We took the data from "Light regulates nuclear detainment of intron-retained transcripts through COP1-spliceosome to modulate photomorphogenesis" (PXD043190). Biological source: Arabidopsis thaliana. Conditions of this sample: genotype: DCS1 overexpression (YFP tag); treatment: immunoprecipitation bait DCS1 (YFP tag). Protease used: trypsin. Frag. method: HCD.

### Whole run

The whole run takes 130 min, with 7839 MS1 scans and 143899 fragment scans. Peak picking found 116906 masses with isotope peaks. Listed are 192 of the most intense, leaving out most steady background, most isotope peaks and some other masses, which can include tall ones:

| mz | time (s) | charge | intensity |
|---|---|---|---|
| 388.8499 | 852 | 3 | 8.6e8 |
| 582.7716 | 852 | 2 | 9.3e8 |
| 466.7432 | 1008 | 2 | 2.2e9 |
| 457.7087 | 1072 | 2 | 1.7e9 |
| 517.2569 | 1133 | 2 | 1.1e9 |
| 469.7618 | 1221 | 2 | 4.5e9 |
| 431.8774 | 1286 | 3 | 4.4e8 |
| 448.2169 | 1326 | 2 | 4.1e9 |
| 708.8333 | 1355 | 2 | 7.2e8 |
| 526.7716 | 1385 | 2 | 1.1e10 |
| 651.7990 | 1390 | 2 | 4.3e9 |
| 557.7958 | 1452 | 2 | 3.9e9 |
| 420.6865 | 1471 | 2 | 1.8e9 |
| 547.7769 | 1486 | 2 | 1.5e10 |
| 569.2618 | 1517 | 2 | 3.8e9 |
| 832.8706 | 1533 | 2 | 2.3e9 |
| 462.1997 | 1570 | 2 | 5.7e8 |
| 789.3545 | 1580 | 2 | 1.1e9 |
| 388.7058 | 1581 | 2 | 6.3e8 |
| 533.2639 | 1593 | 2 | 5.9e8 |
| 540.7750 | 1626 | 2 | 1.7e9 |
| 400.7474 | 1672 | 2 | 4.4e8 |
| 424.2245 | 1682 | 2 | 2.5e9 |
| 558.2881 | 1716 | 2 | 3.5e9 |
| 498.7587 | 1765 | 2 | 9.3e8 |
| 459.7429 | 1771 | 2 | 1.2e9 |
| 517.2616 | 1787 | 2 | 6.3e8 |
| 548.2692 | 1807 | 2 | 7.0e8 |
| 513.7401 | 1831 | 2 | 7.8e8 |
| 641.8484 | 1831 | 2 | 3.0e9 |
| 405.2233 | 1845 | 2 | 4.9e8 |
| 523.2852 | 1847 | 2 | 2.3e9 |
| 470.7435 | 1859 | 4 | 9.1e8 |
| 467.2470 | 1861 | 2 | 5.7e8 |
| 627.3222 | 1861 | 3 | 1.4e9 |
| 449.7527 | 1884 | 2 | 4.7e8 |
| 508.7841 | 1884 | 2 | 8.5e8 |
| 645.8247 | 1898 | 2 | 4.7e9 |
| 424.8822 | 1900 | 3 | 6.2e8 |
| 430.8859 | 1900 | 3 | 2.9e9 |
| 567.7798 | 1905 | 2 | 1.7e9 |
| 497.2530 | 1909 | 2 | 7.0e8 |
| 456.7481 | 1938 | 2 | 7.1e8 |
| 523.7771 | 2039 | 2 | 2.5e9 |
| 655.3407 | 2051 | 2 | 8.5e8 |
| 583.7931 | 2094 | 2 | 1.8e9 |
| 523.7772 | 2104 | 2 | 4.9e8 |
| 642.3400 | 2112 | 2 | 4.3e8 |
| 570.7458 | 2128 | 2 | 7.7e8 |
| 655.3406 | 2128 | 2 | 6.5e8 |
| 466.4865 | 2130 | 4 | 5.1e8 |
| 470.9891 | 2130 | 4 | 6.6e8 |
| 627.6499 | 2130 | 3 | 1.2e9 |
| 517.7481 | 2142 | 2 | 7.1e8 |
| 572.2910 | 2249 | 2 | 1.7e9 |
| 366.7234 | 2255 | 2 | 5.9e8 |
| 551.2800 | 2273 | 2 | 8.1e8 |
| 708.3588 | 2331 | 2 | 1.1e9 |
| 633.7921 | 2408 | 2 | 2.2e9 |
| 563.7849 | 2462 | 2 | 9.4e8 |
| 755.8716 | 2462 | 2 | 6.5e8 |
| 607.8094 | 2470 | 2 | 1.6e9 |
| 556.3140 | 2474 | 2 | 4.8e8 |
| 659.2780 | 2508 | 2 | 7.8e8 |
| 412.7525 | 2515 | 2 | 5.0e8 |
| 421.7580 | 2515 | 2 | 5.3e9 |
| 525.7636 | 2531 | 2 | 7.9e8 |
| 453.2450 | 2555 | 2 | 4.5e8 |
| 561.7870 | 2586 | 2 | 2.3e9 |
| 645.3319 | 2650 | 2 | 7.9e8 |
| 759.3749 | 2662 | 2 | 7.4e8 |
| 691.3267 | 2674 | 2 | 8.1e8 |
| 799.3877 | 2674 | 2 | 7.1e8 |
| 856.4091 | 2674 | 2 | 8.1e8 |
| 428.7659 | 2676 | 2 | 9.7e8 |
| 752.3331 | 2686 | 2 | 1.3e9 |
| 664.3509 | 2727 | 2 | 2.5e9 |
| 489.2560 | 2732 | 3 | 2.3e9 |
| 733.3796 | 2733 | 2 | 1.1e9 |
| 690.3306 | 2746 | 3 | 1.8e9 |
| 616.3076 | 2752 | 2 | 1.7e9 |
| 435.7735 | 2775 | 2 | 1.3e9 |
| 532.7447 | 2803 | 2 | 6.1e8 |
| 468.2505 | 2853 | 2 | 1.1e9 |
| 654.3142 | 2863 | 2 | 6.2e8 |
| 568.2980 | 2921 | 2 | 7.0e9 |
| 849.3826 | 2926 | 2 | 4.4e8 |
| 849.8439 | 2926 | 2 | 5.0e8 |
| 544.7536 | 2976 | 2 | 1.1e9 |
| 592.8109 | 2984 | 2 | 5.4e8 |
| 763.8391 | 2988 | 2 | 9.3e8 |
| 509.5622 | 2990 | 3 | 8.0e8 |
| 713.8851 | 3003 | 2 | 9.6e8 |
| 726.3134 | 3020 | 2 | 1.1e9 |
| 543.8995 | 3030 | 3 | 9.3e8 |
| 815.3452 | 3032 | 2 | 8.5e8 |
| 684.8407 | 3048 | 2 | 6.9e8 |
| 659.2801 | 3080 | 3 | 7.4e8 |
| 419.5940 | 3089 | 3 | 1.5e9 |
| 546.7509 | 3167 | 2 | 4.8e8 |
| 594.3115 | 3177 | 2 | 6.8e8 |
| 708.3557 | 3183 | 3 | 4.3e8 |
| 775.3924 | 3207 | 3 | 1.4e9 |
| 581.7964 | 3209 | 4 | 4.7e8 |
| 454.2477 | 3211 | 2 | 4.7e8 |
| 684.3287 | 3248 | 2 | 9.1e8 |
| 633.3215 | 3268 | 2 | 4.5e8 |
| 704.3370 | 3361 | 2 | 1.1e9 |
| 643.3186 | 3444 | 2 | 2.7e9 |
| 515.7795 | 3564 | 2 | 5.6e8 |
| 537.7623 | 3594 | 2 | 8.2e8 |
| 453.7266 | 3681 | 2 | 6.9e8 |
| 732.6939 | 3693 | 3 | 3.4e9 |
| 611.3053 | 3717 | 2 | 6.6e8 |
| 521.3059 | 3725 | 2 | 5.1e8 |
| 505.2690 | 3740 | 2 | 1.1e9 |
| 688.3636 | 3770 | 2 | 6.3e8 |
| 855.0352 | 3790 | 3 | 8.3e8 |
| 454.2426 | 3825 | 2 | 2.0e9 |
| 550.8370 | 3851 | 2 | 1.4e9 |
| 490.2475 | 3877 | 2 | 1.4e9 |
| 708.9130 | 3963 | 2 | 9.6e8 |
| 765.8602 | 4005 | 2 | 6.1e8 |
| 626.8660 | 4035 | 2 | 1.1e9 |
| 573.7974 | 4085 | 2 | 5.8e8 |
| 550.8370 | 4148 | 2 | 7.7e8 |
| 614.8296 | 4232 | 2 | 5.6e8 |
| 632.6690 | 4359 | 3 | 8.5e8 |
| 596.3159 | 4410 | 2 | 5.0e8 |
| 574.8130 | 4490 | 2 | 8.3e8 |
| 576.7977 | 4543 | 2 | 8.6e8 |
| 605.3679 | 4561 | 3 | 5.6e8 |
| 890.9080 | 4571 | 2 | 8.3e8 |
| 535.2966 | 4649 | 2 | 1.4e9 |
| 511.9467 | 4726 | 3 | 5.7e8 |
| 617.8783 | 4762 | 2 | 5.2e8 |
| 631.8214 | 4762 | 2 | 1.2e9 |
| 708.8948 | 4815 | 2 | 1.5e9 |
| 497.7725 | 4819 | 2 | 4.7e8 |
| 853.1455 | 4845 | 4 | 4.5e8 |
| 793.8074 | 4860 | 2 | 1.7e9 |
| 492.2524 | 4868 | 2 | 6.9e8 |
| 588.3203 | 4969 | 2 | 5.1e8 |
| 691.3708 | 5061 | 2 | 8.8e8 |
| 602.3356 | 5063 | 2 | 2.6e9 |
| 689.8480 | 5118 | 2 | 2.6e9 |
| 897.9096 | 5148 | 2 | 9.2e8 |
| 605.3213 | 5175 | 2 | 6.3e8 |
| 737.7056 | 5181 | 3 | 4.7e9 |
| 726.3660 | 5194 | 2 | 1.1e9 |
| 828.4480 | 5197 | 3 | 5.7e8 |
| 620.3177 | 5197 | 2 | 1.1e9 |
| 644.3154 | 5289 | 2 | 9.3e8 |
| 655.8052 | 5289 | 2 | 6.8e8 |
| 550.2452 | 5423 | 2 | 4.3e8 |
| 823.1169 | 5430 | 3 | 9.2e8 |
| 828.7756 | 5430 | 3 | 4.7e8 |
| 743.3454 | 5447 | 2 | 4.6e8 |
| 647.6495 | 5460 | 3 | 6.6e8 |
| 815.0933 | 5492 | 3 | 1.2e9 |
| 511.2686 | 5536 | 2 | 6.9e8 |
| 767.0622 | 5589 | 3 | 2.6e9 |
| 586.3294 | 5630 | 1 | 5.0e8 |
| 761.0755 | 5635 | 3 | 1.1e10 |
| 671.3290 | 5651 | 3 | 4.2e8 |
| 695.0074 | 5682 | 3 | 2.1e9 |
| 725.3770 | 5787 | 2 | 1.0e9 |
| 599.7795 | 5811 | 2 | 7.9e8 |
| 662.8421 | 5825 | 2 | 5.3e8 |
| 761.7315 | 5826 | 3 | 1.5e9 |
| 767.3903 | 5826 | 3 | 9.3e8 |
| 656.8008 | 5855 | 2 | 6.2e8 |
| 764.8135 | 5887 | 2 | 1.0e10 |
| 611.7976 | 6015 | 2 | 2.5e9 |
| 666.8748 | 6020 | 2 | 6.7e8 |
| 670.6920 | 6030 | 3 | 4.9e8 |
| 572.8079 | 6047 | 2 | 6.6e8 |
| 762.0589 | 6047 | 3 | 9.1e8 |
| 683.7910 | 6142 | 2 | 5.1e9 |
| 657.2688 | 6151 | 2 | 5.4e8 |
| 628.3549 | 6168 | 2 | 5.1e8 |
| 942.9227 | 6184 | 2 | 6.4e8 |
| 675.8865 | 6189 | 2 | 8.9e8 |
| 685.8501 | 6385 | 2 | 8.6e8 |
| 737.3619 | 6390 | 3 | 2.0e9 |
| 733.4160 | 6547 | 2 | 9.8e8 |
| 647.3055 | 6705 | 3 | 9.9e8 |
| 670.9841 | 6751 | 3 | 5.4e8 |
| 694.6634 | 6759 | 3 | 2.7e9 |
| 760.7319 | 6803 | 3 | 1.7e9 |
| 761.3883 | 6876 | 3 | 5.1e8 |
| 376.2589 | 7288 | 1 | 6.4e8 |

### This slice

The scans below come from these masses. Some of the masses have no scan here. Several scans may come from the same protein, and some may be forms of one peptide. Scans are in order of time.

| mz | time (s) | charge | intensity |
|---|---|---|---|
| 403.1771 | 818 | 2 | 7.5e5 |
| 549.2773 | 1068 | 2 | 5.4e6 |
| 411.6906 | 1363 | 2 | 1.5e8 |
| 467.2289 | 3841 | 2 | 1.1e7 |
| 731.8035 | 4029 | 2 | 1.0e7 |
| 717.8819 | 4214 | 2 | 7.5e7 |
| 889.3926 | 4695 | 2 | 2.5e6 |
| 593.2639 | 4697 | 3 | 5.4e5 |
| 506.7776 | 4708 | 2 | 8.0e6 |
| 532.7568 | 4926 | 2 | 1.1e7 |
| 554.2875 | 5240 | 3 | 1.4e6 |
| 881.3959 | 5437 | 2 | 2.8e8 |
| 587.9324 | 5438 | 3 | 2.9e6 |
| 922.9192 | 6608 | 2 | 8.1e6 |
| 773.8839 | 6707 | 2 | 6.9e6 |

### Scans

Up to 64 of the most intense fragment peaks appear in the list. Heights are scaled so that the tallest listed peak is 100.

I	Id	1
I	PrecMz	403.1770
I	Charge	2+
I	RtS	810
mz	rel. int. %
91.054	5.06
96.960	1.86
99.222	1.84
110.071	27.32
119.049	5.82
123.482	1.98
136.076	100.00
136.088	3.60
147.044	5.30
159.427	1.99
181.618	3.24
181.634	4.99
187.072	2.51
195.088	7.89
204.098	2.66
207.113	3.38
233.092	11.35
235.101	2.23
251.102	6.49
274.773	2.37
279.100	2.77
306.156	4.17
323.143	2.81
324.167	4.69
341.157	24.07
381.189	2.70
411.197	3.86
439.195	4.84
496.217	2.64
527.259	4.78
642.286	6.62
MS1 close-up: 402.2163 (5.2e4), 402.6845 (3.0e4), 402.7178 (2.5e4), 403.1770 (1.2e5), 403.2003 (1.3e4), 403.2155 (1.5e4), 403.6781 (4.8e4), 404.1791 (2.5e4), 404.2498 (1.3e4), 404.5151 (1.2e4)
Possible identities:
  YDSVHGQ, 0.90
From: Glyceraldehyde-3-phosphate dehydrogenase GAPC2, cytosolic (GAPC2, Q9FX54) (or a close relative)
Assigned peaks: {"110.071": "immonium H", "136.076": "immonium Y", "187.072": "y2-NH3", "195.088": "internal-HG", "204.098": "y2", "251.102": "a2", "279.100": "b2", "306.156": "internal-SVH-H2O", "324.167": "internal-SVH", "341.157": "y3", "381.189": "internal-SVHG", "439.195": "internal-DSVH", "527.259": "y5", "642.286": "y6"}

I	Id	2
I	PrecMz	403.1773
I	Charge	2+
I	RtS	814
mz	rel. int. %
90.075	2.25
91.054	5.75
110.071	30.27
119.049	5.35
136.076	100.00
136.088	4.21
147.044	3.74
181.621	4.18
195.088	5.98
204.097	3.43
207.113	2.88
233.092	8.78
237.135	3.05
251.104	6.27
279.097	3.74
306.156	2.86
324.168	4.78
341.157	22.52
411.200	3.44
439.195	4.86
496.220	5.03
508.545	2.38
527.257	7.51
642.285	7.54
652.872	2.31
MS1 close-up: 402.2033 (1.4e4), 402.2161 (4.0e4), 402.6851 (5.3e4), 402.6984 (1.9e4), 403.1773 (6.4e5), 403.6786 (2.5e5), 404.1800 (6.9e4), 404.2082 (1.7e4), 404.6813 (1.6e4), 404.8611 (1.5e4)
The same precursor as scan 1 and at about the same time. The peaks in common include that scan's b2, y2, y3, y5 and y6.
Possible identities:
  YDSVHGQ, 0.95
From: Glyceraldehyde-3-phosphate dehydrogenase GAPC2, cytosolic (GAPC2, Q9FX54) (or a close relative)
Assigned peaks: {"110.071": "immonium H", "136.076": "immonium Y", "195.088": "internal-HG", "204.097": "y2", "237.135": "internal-VH", "251.104": "a2", "279.097": "b2", "306.156": "internal-SVH-H2O", "324.168": "internal-SVH", "341.157": "y3", "439.195": "internal-DSVH", "527.257": "y5", "642.285": "y6"}

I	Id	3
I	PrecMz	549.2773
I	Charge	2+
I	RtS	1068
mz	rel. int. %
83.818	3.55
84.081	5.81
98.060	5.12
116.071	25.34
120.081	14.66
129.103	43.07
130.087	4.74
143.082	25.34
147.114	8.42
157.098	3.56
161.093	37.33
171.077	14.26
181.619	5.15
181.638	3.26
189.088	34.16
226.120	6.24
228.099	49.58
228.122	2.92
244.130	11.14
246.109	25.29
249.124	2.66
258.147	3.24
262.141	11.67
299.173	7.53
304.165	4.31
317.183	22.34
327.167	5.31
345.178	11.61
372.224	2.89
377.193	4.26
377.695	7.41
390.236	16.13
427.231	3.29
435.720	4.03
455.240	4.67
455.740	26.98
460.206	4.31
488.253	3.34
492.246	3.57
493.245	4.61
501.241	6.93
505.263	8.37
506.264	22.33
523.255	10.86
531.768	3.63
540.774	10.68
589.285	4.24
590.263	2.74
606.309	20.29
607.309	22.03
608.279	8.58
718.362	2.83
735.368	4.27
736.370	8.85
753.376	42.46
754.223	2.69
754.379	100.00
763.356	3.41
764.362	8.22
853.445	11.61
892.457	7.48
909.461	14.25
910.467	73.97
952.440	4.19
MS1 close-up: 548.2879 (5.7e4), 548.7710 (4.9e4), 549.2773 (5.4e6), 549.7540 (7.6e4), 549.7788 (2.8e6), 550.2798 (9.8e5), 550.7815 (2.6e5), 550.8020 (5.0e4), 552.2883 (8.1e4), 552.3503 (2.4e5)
Possible identities:
  STGVFTDKDK, 0.99
From: Glyceraldehyde-3-phosphate dehydrogenase GAPC2, cytosolic (GAPC2, Q9FX54) (or a close relative)
Assigned peaks: {"84.081": "immonium K-NH3", "120.081": "immonium F", "129.103": "y1-H2O", "130.087": "y1-NH3", "147.114": "y1", "157.098": "internal-GV", "161.093": "a2", "171.077": "b2-H2O", "189.088": "b2", "228.099": "b3-H2O", "244.130": "y2-H2O", "246.109": "b3", "249.124": "internal-FT", "258.147": "internal-TGV", "262.141": "y2", "304.165": "internal-GVF", "317.183": "a4", "327.167": "b4-H2O", "345.178": "b4", "372.224": "y3-H2O", "377.193": "y6(2+)", "390.236": "y3", "455.240": "y8(2+)", "460.206": "internal-TDKD", "492.246": "b5", "505.263": "y4", "589.285": "y5-NH3", "606.309": "y5", "735.368": "y6-H2O", "753.376": "y6", "909.461": "y8"}

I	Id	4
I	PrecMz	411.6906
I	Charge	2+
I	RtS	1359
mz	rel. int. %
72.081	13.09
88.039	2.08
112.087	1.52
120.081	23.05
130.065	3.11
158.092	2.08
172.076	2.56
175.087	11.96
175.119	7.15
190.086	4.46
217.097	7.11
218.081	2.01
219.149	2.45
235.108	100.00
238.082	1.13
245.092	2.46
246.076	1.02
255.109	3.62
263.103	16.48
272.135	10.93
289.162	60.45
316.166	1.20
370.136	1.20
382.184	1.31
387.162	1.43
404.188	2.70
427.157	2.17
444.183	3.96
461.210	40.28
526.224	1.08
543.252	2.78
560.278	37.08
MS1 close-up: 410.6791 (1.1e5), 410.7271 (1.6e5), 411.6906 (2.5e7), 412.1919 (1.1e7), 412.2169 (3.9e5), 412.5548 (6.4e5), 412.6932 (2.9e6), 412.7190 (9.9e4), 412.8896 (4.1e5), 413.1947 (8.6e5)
Possible identities:
  DFVGDNR, 0.99
From: Glyceraldehyde-3-phosphate dehydrogenase GAPC2, cytosolic (GAPC2, Q9FX54) (or a close relative)
Assigned peaks: {"72.081": "immonium V", "88.039": "a1", "112.087": "immonium R-NH3", "120.081": "immonium F", "158.092": "y1-NH3", "175.119": "y1", "235.108": "a2", "245.092": "b2-H2O", "263.103": "b2", "272.135": "y2-NH3", "289.162": "y2", "387.162": "y3-NH3", "404.188": "y3", "444.183": "y4-NH3", "461.210": "y4", "543.252": "y5-NH3", "560.278": "y5"}

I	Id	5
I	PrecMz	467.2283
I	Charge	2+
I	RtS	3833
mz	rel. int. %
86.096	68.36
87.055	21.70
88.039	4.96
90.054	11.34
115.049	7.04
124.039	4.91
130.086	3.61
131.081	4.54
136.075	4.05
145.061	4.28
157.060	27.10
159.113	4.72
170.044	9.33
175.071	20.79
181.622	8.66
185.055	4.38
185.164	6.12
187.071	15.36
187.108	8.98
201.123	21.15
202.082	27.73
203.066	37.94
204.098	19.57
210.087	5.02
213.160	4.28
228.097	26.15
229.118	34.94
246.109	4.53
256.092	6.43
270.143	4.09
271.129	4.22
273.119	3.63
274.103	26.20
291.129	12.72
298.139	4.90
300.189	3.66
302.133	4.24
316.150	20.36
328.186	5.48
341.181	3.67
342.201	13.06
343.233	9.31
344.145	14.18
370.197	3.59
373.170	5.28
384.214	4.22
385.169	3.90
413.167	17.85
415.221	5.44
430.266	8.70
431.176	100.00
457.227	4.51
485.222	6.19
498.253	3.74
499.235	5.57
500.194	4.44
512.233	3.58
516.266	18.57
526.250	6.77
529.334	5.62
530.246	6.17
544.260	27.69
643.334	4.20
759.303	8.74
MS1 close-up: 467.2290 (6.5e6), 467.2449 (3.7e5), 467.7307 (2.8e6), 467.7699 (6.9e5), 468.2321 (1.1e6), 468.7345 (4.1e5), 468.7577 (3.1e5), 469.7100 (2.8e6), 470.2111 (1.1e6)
Possible identities:
  SDLDIVSNA, 0.99
From: Glyceraldehyde-3-phosphate dehydrogenase GAPC2, cytosolic (GAPC2, Q9FX54) (or a close relative)
Assigned peaks: {"86.096": "immonium L/I", "87.055": "immonium N", "88.039": "immonium D", "90.054": "y1", "159.113": "internal-VS-CO", "175.071": "a2", "185.055": "b2-H2O", "185.164": "internal-IV-CO", "187.071": "y2-NH3", "187.108": "internal-VS", "201.123": "internal-DL-CO", "202.082": "internal-SN", "203.066": "b2", "204.098": "y2", "213.160": "internal-IV", "229.118": "internal-DL", "273.119": "y3-H2O", "274.103": "y3-NH3", "291.129": "y3", "298.139": "b3-H2O", "300.189": "internal-IVS", "316.150": "b3", "328.186": "internal-DIV", "342.201": "internal-LDI", "344.145": "internal-DLD", "373.170": "y4-NH3", "413.167": "b4-H2O", "415.221": "internal-DIVS", "431.176": "b4", "457.227": "internal-DLDI", "516.266": "a5", "526.250": "b5-H2O", "544.260": "b5", "643.334": "b6"}

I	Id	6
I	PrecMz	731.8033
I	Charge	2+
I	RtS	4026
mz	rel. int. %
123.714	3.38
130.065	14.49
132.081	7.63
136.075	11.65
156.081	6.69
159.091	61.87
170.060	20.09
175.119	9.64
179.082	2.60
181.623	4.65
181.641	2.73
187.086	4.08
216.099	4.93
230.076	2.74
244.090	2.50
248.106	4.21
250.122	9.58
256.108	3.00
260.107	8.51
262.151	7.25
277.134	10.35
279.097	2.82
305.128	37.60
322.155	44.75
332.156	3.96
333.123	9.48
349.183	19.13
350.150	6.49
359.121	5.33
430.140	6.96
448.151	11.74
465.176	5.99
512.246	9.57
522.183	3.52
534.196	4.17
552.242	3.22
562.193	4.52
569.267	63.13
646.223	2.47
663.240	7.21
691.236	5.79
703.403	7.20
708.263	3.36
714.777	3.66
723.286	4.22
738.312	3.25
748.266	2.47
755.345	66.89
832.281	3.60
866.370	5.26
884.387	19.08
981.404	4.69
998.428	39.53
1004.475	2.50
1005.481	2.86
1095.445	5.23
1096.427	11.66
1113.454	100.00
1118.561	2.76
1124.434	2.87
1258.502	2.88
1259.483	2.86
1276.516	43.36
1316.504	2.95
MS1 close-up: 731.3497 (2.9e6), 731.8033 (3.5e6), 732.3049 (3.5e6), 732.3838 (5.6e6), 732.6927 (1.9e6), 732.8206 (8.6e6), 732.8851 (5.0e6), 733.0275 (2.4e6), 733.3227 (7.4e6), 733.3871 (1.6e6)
Possible identities:
  WYDNEWGYSSR, 0.99
From: Glyceraldehyde-3-phosphate dehydrogenase GAPC2, cytosolic (GAPC2, Q9FX54) (or a close relative)
Assigned peaks: {"136.075": "immonium Y", "159.091": "immonium W", "175.119": "y1", "216.099": "internal-NE-CO", "230.076": "internal-DN", "244.090": "internal-NE", "262.151": "y2", "279.097": "internal-YD", "322.155": "a2", "332.156": "y3-NH3", "349.183": "y3", "350.150": "b2", "359.121": "internal-DNE", "465.176": "b3", "512.246": "y4", "522.183": "internal-YDNE", "552.242": "y5-NH3", "562.193": "b4-NH3", "569.267": "y5", "691.236": "b5-NH3", "708.263": "b5", "723.286": "prec-NH3(2+)", "755.345": "y6", "866.370": "y7-H2O", "884.387": "y7", "981.404": "y8-NH3", "998.428": "y8", "1095.445": "y9-H2O", "1113.454": "y9", "1258.502": "y10-H2O", "1259.483": "y10-NH3", "1276.516": "y10"}

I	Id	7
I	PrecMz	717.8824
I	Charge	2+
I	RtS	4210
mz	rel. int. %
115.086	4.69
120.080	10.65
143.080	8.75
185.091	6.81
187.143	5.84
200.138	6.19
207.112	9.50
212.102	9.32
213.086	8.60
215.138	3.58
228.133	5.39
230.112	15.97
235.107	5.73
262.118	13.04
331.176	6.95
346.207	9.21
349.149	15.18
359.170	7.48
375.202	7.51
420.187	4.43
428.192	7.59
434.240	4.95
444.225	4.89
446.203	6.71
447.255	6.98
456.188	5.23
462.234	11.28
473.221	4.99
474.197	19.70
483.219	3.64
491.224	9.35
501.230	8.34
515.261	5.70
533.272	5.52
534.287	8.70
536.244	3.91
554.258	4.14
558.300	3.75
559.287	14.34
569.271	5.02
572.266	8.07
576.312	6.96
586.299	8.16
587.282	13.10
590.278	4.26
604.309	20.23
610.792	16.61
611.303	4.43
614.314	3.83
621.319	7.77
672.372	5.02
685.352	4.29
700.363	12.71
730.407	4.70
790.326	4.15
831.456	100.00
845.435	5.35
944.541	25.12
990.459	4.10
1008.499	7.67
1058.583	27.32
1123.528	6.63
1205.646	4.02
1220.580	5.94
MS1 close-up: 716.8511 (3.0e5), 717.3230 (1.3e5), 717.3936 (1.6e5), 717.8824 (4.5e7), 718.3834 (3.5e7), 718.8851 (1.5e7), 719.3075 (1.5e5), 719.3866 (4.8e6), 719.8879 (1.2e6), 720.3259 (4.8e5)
Possible identities:
  AASFNIIPSSTGAAK, 0.99
From: Glyceraldehyde-3-phosphate dehydrogenase GAPC2, cytosolic (GAPC2, Q9FX54) (or a close relative)
Assigned peaks: {"115.086": "a2", "120.080": "immonium F", "143.080": "b2", "185.091": "internal-PS", "200.138": "y2-H2O", "207.112": "internal-SF-CO", "212.102": "b3-H2O", "228.133": "internal-NI", "230.112": "b3", "235.107": "internal-SF", "262.118": "internal-FN", "346.207": "y4", "349.149": "internal-SFN", "359.170": "b4-H2O", "375.202": "internal-FNI", "420.187": "internal-ASFN", "447.255": "y5", "462.234": "internal-SFNI", "474.197": "b5-NH3", "491.224": "b5", "501.230": "internal-PSSTGA", "534.287": "y6", "576.312": "a6", "586.299": "b6-H2O", "587.282": "b6-NH3", "604.309": "b6", "621.319": "y7", "700.363": "b7-NH3", "831.456": "y9", "944.541": "y10", "1058.583": "y11", "1205.646": "y12"}
Probably co-isolated: LTPDYDALDVANK [z=2] - b2 215.138, b5 590.278, y7 730.407, y8 845.435, y9 1008.499, y10 1123.528, y11 1220.580

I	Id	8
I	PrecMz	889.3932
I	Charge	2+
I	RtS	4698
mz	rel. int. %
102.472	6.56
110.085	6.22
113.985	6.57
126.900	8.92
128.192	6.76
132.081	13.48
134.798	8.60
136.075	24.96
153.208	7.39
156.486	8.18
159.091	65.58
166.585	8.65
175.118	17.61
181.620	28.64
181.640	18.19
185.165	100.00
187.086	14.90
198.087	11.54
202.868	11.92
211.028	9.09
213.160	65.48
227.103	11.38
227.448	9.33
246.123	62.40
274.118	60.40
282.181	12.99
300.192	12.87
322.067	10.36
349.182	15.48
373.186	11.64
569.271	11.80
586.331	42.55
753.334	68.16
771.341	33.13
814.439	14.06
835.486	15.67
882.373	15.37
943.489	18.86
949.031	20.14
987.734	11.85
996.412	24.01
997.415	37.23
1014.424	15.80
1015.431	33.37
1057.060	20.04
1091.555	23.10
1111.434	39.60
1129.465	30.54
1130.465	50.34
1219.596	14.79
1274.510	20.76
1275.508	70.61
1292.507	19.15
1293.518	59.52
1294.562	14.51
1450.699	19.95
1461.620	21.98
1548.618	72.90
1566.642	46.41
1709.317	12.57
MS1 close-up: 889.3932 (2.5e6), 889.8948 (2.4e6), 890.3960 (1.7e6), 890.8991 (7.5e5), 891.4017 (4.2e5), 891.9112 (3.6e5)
Against scan 6, this peptide measures about 315.18 Da heavier. Recurring here: scan 6's y1, y3 and y5.
Possible identities:
  LVSWYDNEW[Oxidation]GYSSR, 0.90
From: Glyceraldehyde-3-phosphate dehydrogenase GAPC2, cytosolic (GAPC2, Q9FX54) (or a close relative)
Assigned peaks: {"136.075": "immonium Y", "159.091": "immonium W", "175.118": "y1", "185.165": "a2", "213.160": "b2", "246.123": "internal-SW-CO", "274.118": "internal-SW", "282.181": "b3-H2O", "300.192": "b3", "349.182": "y3", "373.186": "internal-VSW", "569.271": "y5", "753.334": "y6-H2O", "771.341": "y6", "882.373": "y7-H2O", "996.412": "y8-H2O", "997.415": "y8-NH3", "1014.424": "y8", "1111.434": "y9-H2O", "1129.465": "y9", "1274.510": "y10-H2O", "1275.508": "y10-NH3", "1292.507": "y10", "1548.618": "y12-NH3"}

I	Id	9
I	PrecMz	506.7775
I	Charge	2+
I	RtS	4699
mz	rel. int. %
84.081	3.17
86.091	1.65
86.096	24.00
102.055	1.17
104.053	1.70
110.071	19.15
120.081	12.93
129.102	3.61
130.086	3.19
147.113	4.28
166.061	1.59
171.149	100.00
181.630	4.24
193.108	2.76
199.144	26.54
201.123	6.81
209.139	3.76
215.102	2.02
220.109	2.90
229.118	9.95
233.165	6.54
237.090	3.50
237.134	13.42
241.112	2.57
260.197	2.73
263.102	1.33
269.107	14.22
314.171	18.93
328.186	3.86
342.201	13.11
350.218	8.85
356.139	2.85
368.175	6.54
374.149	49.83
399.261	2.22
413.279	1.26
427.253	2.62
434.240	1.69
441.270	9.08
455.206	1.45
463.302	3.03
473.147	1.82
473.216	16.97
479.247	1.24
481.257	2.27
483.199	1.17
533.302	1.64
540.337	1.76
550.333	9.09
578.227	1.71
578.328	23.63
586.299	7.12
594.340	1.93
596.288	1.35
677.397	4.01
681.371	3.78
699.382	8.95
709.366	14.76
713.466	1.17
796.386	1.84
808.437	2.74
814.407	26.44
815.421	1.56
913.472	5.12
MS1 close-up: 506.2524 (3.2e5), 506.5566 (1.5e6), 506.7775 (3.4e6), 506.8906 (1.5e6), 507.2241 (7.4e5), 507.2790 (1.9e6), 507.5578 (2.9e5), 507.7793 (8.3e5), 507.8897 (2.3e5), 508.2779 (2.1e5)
Possible identities:
  VVDLIVHMS, 0.99
From: Glyceraldehyde-3-phosphate dehydrogenase GAPC2, cytosolic (GAPC2, Q9FX54) (or a close relative)
Assigned peaks: {"86.096": "immonium L/I", "104.053": "immonium M", "110.071": "immonium H", "171.149": "a2", "199.144": "b2", "201.123": "internal-DL-CO", "209.139": "internal-VH-CO", "215.102": "internal-VD", "229.118": "internal-DL", "237.090": "y2", "237.134": "internal-VH", "241.112": "internal-HM-CO", "269.107": "internal-HM", "314.171": "b3", "328.186": "internal-VDL", "342.201": "internal-DLI", "350.218": "internal-IVH", "356.139": "y3-H2O", "368.175": "internal-VHM", "374.149": "y3", "399.261": "a4", "427.253": "b4", "441.270": "internal-VDLI", "455.206": "y4-H2O", "463.302": "internal-LIVH", "473.216": "y4", "481.257": "internal-IVHM", "540.337": "b5", "586.299": "y5", "681.371": "y6-H2O", "699.382": "y6", "814.407": "y7", "913.472": "y8"}

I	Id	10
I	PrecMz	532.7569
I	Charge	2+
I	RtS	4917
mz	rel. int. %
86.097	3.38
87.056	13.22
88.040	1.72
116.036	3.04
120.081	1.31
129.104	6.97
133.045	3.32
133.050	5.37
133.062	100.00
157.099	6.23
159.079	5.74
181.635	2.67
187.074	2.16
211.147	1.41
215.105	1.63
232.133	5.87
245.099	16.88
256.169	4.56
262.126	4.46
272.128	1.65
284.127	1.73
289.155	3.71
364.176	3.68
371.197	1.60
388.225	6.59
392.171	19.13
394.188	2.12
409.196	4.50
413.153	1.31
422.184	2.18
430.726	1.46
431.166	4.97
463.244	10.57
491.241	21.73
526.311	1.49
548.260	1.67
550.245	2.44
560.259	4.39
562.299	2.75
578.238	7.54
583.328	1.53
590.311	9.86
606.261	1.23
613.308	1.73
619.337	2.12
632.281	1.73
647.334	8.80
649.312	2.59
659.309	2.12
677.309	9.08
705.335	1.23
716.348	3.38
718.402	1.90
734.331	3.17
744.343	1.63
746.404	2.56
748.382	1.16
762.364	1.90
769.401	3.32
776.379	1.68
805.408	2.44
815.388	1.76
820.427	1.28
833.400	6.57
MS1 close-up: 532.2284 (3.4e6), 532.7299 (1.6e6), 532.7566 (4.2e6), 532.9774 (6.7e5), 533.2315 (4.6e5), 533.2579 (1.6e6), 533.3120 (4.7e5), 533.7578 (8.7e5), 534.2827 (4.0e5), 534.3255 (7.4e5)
Possible identities:
  DAPM[Oxidation]FVVGVN, 0.99
From: Glyceraldehyde-3-phosphate dehydrogenase GAPC2, cytosolic (GAPC2, Q9FX54) (or a close relative)
Assigned peaks: {"87.056": "immonium N", "88.040": "a1", "116.036": "y1-NH3", "120.081": "immonium F", "129.104": "internal-VG-CO", "133.062": "y1", "157.099": "internal-VG", "159.079": "a2", "187.074": "b2", "215.105": "y2-NH3", "232.133": "y2", "245.099": "internal-PM[Oxidation]", "256.169": "internal-VVG", "272.128": "y3-NH3", "284.127": "b3", "289.155": "y3", "371.197": "y4-NH3", "388.225": "y4", "392.171": "internal-PM[Oxidation]F", "394.188": "internal-M[Oxidation]FV", "413.153": "b4-H2O", "431.166": "b4", "491.241": "internal-PM[Oxidation]FV", "550.245": "a5", "578.238": "b5", "590.311": "internal-PM[Oxidation]FVV", "613.308": "b6-CH4SO", "647.334": "internal-PM[Oxidation]FVVG", "649.312": "a6", "677.309": "b6", "748.382": "a7", "769.401": "b8-CH4SO", "776.379": "b7", "805.408": "a8", "815.388": "b8-H2O", "833.400": "b8"}

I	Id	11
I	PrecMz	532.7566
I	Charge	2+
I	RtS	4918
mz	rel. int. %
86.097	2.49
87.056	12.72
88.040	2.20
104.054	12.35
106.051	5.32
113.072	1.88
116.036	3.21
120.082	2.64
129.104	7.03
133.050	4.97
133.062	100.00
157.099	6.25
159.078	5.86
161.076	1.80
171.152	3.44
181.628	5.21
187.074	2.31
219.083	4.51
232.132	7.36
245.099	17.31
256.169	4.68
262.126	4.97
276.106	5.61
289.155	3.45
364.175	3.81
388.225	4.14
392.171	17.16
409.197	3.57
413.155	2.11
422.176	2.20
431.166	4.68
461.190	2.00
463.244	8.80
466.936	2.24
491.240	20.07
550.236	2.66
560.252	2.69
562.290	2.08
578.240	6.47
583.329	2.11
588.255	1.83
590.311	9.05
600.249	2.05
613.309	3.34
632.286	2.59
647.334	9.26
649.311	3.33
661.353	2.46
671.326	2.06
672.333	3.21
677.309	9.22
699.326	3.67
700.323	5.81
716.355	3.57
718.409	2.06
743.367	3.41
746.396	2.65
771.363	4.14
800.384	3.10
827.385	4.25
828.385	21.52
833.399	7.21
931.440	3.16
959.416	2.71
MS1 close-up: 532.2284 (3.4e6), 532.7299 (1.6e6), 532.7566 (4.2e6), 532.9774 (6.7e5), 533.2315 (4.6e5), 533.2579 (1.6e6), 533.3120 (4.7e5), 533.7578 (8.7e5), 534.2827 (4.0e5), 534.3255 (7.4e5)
Same precursor as scan 10 and at about the same time. Shared peaks include that scan's b4, b5, b6, b8, y1, y2, y3 and y4.
Possible identities:
  DAPM[Oxidation]FVVGVN, 0.98
From: Glyceraldehyde-3-phosphate dehydrogenase GAPC2, cytosolic (GAPC2, Q9FX54) (or a close relative)
Assigned peaks: {"87.056": "immonium N", "88.040": "a1", "104.054": "immonium M", "116.036": "y1-NH3", "120.082": "immonium F", "133.062": "y1", "159.078": "a2", "187.074": "b2", "232.132": "y2", "256.169": "internal-VVG", "289.155": "y3", "388.225": "y4", "392.171": "internal-PM[Oxidation]F", "413.155": "b4-H2O", "431.166": "b4", "491.240": "internal-PM[Oxidation]FV", "578.240": "b5", "590.311": "internal-PM[Oxidation]FVV", "613.309": "b6-CH4SO", "647.334": "internal-PM[Oxidation]FVVG", "649.311": "a6", "677.309": "b6", "833.399": "b8"}

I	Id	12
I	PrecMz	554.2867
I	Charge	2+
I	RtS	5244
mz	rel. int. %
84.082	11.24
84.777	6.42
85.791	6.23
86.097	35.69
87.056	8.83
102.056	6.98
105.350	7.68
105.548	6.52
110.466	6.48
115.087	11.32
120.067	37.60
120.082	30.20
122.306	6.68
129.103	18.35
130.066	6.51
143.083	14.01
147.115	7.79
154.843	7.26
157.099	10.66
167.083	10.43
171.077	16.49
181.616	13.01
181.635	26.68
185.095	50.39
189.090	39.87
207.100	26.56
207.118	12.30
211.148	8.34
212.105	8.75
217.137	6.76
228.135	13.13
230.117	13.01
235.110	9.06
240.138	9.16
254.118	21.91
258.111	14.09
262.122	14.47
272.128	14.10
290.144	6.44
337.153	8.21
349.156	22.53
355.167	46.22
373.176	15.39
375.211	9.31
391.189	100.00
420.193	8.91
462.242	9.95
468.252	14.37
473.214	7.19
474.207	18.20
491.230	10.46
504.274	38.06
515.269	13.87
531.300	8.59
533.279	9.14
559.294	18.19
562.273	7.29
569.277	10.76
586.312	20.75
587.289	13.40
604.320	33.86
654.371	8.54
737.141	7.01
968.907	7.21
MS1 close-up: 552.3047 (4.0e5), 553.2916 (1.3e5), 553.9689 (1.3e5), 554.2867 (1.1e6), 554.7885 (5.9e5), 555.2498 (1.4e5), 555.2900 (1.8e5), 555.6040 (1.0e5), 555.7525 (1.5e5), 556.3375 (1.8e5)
Against scan 7, this peptide measures about 327.19 Da lighter. The peaks in common include scan 7's b2, b3, b5 and b6. Shifted by that mass: that scan's y5 to 120.067 (y1 here), y6 to 207.100 (y2 here), y9 to 504.274 (y5 here).
Possible identities:
  AASFNIIPSST, 0.99
From: Glyceraldehyde-3-phosphate dehydrogenase GAPC2, cytosolic (GAPC2, Q9FX54) (or a close relative)
Assigned peaks: {"86.097": "immonium L/I", "87.056": "immonium N", "102.056": "y1-H2O", "115.087": "a2", "120.067": "y1", "120.082": "immonium F", "143.083": "b2", "157.099": "internal-PS-CO", "167.083": "internal-PS-H2O", "185.095": "internal-PS", "189.090": "y2-H2O", "207.100": "y2", "207.118": "internal-SF-CO", "211.148": "internal-IP", "212.105": "b3-H2O", "228.135": "internal-NI", "230.117": "b3", "235.110": "internal-SF", "254.118": "internal-PSS-H2O", "262.122": "internal-FN", "272.128": "internal-PSS", "349.156": "internal-SFN", "373.176": "y4-H2O", "375.211": "internal-FNI", "391.189": "y4", "420.193": "internal-ASFN", "462.242": "internal-SFNI", "473.214": "b5-H2O", "474.207": "b5-NH3", "491.230": "b5", "504.274": "y5", "586.312": "b6-H2O", "587.289": "b6-NH3", "604.320": "b6"}

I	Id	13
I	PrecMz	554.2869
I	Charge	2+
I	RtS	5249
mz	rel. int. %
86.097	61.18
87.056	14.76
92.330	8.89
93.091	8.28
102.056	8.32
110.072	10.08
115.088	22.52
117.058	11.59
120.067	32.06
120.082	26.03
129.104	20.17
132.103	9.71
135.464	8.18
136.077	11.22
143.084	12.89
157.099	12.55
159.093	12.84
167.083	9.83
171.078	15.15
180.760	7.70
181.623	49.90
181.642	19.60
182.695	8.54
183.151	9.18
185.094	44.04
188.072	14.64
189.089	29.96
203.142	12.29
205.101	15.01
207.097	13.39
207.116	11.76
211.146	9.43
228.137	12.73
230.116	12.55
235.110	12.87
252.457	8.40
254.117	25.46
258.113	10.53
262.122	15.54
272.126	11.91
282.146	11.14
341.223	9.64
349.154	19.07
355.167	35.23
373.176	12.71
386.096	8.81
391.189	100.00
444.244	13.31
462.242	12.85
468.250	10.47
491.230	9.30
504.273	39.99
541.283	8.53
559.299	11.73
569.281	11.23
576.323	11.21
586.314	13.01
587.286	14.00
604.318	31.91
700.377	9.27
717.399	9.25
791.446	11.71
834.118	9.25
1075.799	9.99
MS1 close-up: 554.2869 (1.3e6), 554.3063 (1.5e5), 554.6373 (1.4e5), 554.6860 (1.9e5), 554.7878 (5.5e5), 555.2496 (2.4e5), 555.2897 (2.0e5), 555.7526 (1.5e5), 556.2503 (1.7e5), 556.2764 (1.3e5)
Same precursor as scan 12 and at about the same time. Recurring here: that scan's b2, b3, b5, b6, y1, y2, y4 and y5.
Possible identities:
  AASFNIIPSST, 0.99
From: Glyceraldehyde-3-phosphate dehydrogenase GAPC2, cytosolic (GAPC2, Q9FX54) (or a close relative)
Assigned peaks: {"86.097": "immonium L/I", "87.056": "immonium N", "102.056": "y1-H2O", "115.088": "a2", "120.067": "y1", "120.082": "immonium F", "143.084": "b2", "157.099": "internal-PS-CO", "167.083": "internal-PS-H2O", "183.151": "internal-IP-CO", "185.094": "internal-PS", "189.089": "y2-H2O", "207.097": "y2", "207.116": "internal-SF-CO", "211.146": "internal-IP", "228.137": "internal-NI", "230.116": "b3", "235.110": "internal-SF", "254.117": "internal-PSS-H2O", "262.122": "internal-FN", "272.126": "internal-PSS", "341.223": "internal-NII", "349.154": "internal-SFN", "373.176": "y4-H2O", "391.189": "y4", "462.242": "internal-SFNI", "491.230": "b5", "504.273": "y5", "576.323": "a6", "586.314": "b6-H2O", "587.286": "b6-NH3", "604.318": "b6", "700.377": "b7-NH3", "717.399": "b7"}

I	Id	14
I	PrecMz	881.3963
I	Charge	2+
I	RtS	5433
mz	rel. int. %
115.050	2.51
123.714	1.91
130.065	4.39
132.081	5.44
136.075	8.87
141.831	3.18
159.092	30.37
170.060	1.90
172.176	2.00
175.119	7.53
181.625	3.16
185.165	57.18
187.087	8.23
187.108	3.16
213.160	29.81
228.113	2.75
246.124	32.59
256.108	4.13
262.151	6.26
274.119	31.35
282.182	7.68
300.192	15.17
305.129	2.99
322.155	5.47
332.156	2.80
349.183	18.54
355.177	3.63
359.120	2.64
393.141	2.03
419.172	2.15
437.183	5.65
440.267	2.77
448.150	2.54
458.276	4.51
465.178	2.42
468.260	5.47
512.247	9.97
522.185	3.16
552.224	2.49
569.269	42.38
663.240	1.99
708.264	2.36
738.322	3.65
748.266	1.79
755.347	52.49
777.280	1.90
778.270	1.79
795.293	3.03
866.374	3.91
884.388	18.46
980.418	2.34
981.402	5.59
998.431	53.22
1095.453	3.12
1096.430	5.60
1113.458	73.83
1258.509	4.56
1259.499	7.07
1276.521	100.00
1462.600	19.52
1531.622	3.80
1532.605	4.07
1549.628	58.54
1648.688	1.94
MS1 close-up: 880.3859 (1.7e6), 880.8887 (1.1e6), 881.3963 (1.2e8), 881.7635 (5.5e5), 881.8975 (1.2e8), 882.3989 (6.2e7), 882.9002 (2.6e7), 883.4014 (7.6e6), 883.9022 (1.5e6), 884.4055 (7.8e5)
Relative to scan 8, the neutral mass is about 15.99 Da lighter. Shared peaks include scan 8's b2, b3, y1, y3 and y5. Shifted by that mass: that scan's y6 to 755.347, y8 to 998.431, y9 to 1113.458, y10 to 1276.521.
Possible identities:
  LVSWYDNEWGYSSR, 0.99
From: Glyceraldehyde-3-phosphate dehydrogenase GAPC2, cytosolic (GAPC2, Q9FX54) (or a close relative)
Assigned peaks: {"136.075": "immonium Y", "159.092": "immonium W", "175.119": "y1", "185.165": "a2", "187.108": "internal-VS", "213.160": "b2", "246.124": "internal-SW-CO", "256.108": "internal-SW-H2O", "262.151": "y2", "274.119": "internal-SW", "282.182": "b3-H2O", "300.192": "b3", "332.156": "y3-NH3", "349.183": "y3", "359.120": "internal-DNE", "393.141": "internal-YDN", "419.172": "internal-SWY-H2O", "437.183": "internal-SWY", "465.178": "internal-WYD", "468.260": "b4-H2O", "512.247": "y4", "522.185": "internal-YDNE", "569.269": "y5", "738.322": "y6-NH3", "755.347": "y6", "866.374": "y7-H2O", "884.388": "y7", "980.418": "y8-H2O", "981.402": "y8-NH3", "998.431": "y8", "1095.453": "y9-H2O", "1096.430": "y9-NH3", "1113.458": "y9", "1258.509": "y10-H2O", "1259.499": "y10-NH3", "1276.521": "y10", "1462.600": "y11", "1531.622": "y12-H2O", "1532.605": "y12-NH3", "1549.628": "y12", "1648.688": "y13"}

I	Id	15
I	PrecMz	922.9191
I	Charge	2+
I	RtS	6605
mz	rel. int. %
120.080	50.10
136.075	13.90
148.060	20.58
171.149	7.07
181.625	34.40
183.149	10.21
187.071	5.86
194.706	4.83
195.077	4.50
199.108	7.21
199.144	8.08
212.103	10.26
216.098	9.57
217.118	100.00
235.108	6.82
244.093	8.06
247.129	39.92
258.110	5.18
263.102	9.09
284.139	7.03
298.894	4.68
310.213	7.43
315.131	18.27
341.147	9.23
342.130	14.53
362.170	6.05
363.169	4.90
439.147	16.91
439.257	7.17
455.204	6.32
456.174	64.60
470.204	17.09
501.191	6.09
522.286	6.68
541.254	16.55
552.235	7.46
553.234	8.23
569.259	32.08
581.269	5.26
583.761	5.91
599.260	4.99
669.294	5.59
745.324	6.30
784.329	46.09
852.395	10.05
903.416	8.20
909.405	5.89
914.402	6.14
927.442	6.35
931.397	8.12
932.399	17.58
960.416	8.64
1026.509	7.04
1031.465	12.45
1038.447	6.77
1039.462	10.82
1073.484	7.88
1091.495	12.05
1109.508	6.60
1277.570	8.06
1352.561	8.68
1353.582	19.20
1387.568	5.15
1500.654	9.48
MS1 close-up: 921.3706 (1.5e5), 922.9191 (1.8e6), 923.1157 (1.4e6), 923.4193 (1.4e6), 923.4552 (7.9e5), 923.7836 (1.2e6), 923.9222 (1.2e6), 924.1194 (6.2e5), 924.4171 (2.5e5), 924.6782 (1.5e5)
Possible identities:
  NPEDIPWGEAGADFVVE, 0.99
From: Glyceraldehyde-3-phosphate dehydrogenase GAPC2, cytosolic (GAPC2, Q9FX54)
Assigned peaks: {"120.080": "immonium F", "148.060": "y1", "195.077": "b2-NH3", "212.103": "b2", "244.093": "internal-GAD", "247.129": "y2", "258.110": "internal-GEA", "315.131": "internal-GEAG", "341.147": "b3", "342.130": "internal-PED", "362.170": "internal-DFV", "439.147": "b4-NH3", "456.174": "b4", "470.204": "internal-PWGE", "552.235": "b5-NH3", "569.259": "b5", "852.395": "b7", "909.405": "b8", "914.402": "prec-NH3(2+)", "1038.447": "b9", "1091.495": "b10-H2O", "1109.508": "b10", "1352.561": "b13"}

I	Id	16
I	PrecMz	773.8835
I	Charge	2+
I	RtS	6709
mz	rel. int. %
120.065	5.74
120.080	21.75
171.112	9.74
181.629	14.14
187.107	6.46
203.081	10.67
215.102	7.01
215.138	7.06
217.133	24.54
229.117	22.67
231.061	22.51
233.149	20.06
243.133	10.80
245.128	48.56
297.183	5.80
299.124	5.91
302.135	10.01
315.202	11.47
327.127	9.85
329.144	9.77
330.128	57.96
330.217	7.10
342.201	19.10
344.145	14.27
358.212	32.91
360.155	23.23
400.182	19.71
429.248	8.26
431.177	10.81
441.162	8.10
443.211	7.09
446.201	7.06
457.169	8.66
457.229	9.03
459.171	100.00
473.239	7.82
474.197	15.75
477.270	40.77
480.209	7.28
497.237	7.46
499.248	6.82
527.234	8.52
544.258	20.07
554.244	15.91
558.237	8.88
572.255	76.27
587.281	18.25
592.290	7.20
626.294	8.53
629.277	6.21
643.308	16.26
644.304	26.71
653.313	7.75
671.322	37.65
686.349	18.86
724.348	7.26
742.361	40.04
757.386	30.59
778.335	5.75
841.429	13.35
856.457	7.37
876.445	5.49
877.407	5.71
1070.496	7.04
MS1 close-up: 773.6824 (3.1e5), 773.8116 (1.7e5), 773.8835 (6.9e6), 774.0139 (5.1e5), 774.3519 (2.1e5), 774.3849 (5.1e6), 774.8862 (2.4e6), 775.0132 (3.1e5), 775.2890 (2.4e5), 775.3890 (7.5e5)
Possible identities:
  DDVELVAVNDPFIT, 0.99
From: Glyceraldehyde-3-phosphate dehydrogenase GAPC2, cytosolic (GAPC2, Q9FX54) (or a close relative)
Assigned peaks: {"120.065": "y1", "120.080": "immonium F", "171.112": "internal-VA", "187.107": "internal-DV-CO", "215.102": "internal-DV", "215.138": "y2-H2O", "217.133": "internal-PF-CO", "229.117": "internal-VE", "231.061": "b2", "233.149": "y2", "243.133": "internal-EL", "245.128": "internal-PF", "302.135": "a3", "327.127": "internal-NDP", "329.144": "internal-VND", "330.128": "b3", "342.201": "internal-VEL", "344.145": "internal-DVE", "358.212": "internal-PFI", "360.155": "internal-DPF", "400.182": "internal-AVND", "431.177": "a4", "441.162": "b4-H2O", "457.229": "internal-DVEL", "459.171": "b4", "473.239": "internal-DPFI", "474.197": "internal-NDPF", "477.270": "y4", "544.258": "a5", "554.244": "b5-H2O", "572.255": "b5", "592.290": "y5", "653.313": "b6-H2O", "671.322": "b6", "724.348": "b7-H2O", "742.361": "b7", "841.429": "b8", "876.445": "y8", "1070.496": "b10"}

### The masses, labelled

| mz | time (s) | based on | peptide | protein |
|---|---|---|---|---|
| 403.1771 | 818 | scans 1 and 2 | YDSVHGQ | GAPC2 (or a close relative) |
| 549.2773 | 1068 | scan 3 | STGVFTDKDK | GAPC2 (or a close relative) |
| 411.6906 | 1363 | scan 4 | DFVGDNR | GAPC2 (or a close relative) |
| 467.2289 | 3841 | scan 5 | SDLDIVSNA | GAPC2 (or a close relative) |
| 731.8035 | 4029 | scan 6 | WYDNEWGYSSR | GAPC2 (or a close relative) |
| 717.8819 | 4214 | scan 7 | AASFNIIPSSTGAAK | GAPC2 (or a close relative) |
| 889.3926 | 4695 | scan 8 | LVSWYDNEW[Oxidation]GYSSR | GAPC2 (or a close relative) |
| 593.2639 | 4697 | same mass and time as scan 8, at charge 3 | LVSWYDNEW[Oxidation]GYSSR | GAPC2 (or a close relative) |
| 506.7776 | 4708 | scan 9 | VVDLIVHMS | GAPC2 (or a close relative) |
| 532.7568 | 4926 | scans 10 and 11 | DAPM[Oxidation]FVVGVN | GAPC2 (or a close relative) |
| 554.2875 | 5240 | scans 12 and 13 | AASFNIIPSST | GAPC2 (or a close relative) |
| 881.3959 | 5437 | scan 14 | LVSWYDNEWGYSSR | GAPC2 (or a close relative) |
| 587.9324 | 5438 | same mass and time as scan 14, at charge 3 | LVSWYDNEWGYSSR | GAPC2 (or a close relative) |
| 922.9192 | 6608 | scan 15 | NPEDIPWGEAGADFVVE | GAPC2 |
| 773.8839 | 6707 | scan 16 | DDVELVAVNDPFIT | GAPC2 (or a close relative) |

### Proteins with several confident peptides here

- Scans 1, 2, 3, 4, 5, 6, 7, 8, 9, 10, 11, 12, 13, 14, 15 and 16: 12 peptides of Glyceraldehyde-3-phosphate dehydrogenase GAPC2, cytosolic (GAPC2, Q9FX54). These scans cover residues 28-41, 51-57, 85-111, 131-140, 146-154, 205-219, 289-295 and 314-336 of its 338 residues. 11 of the peptides could also come from a close relative.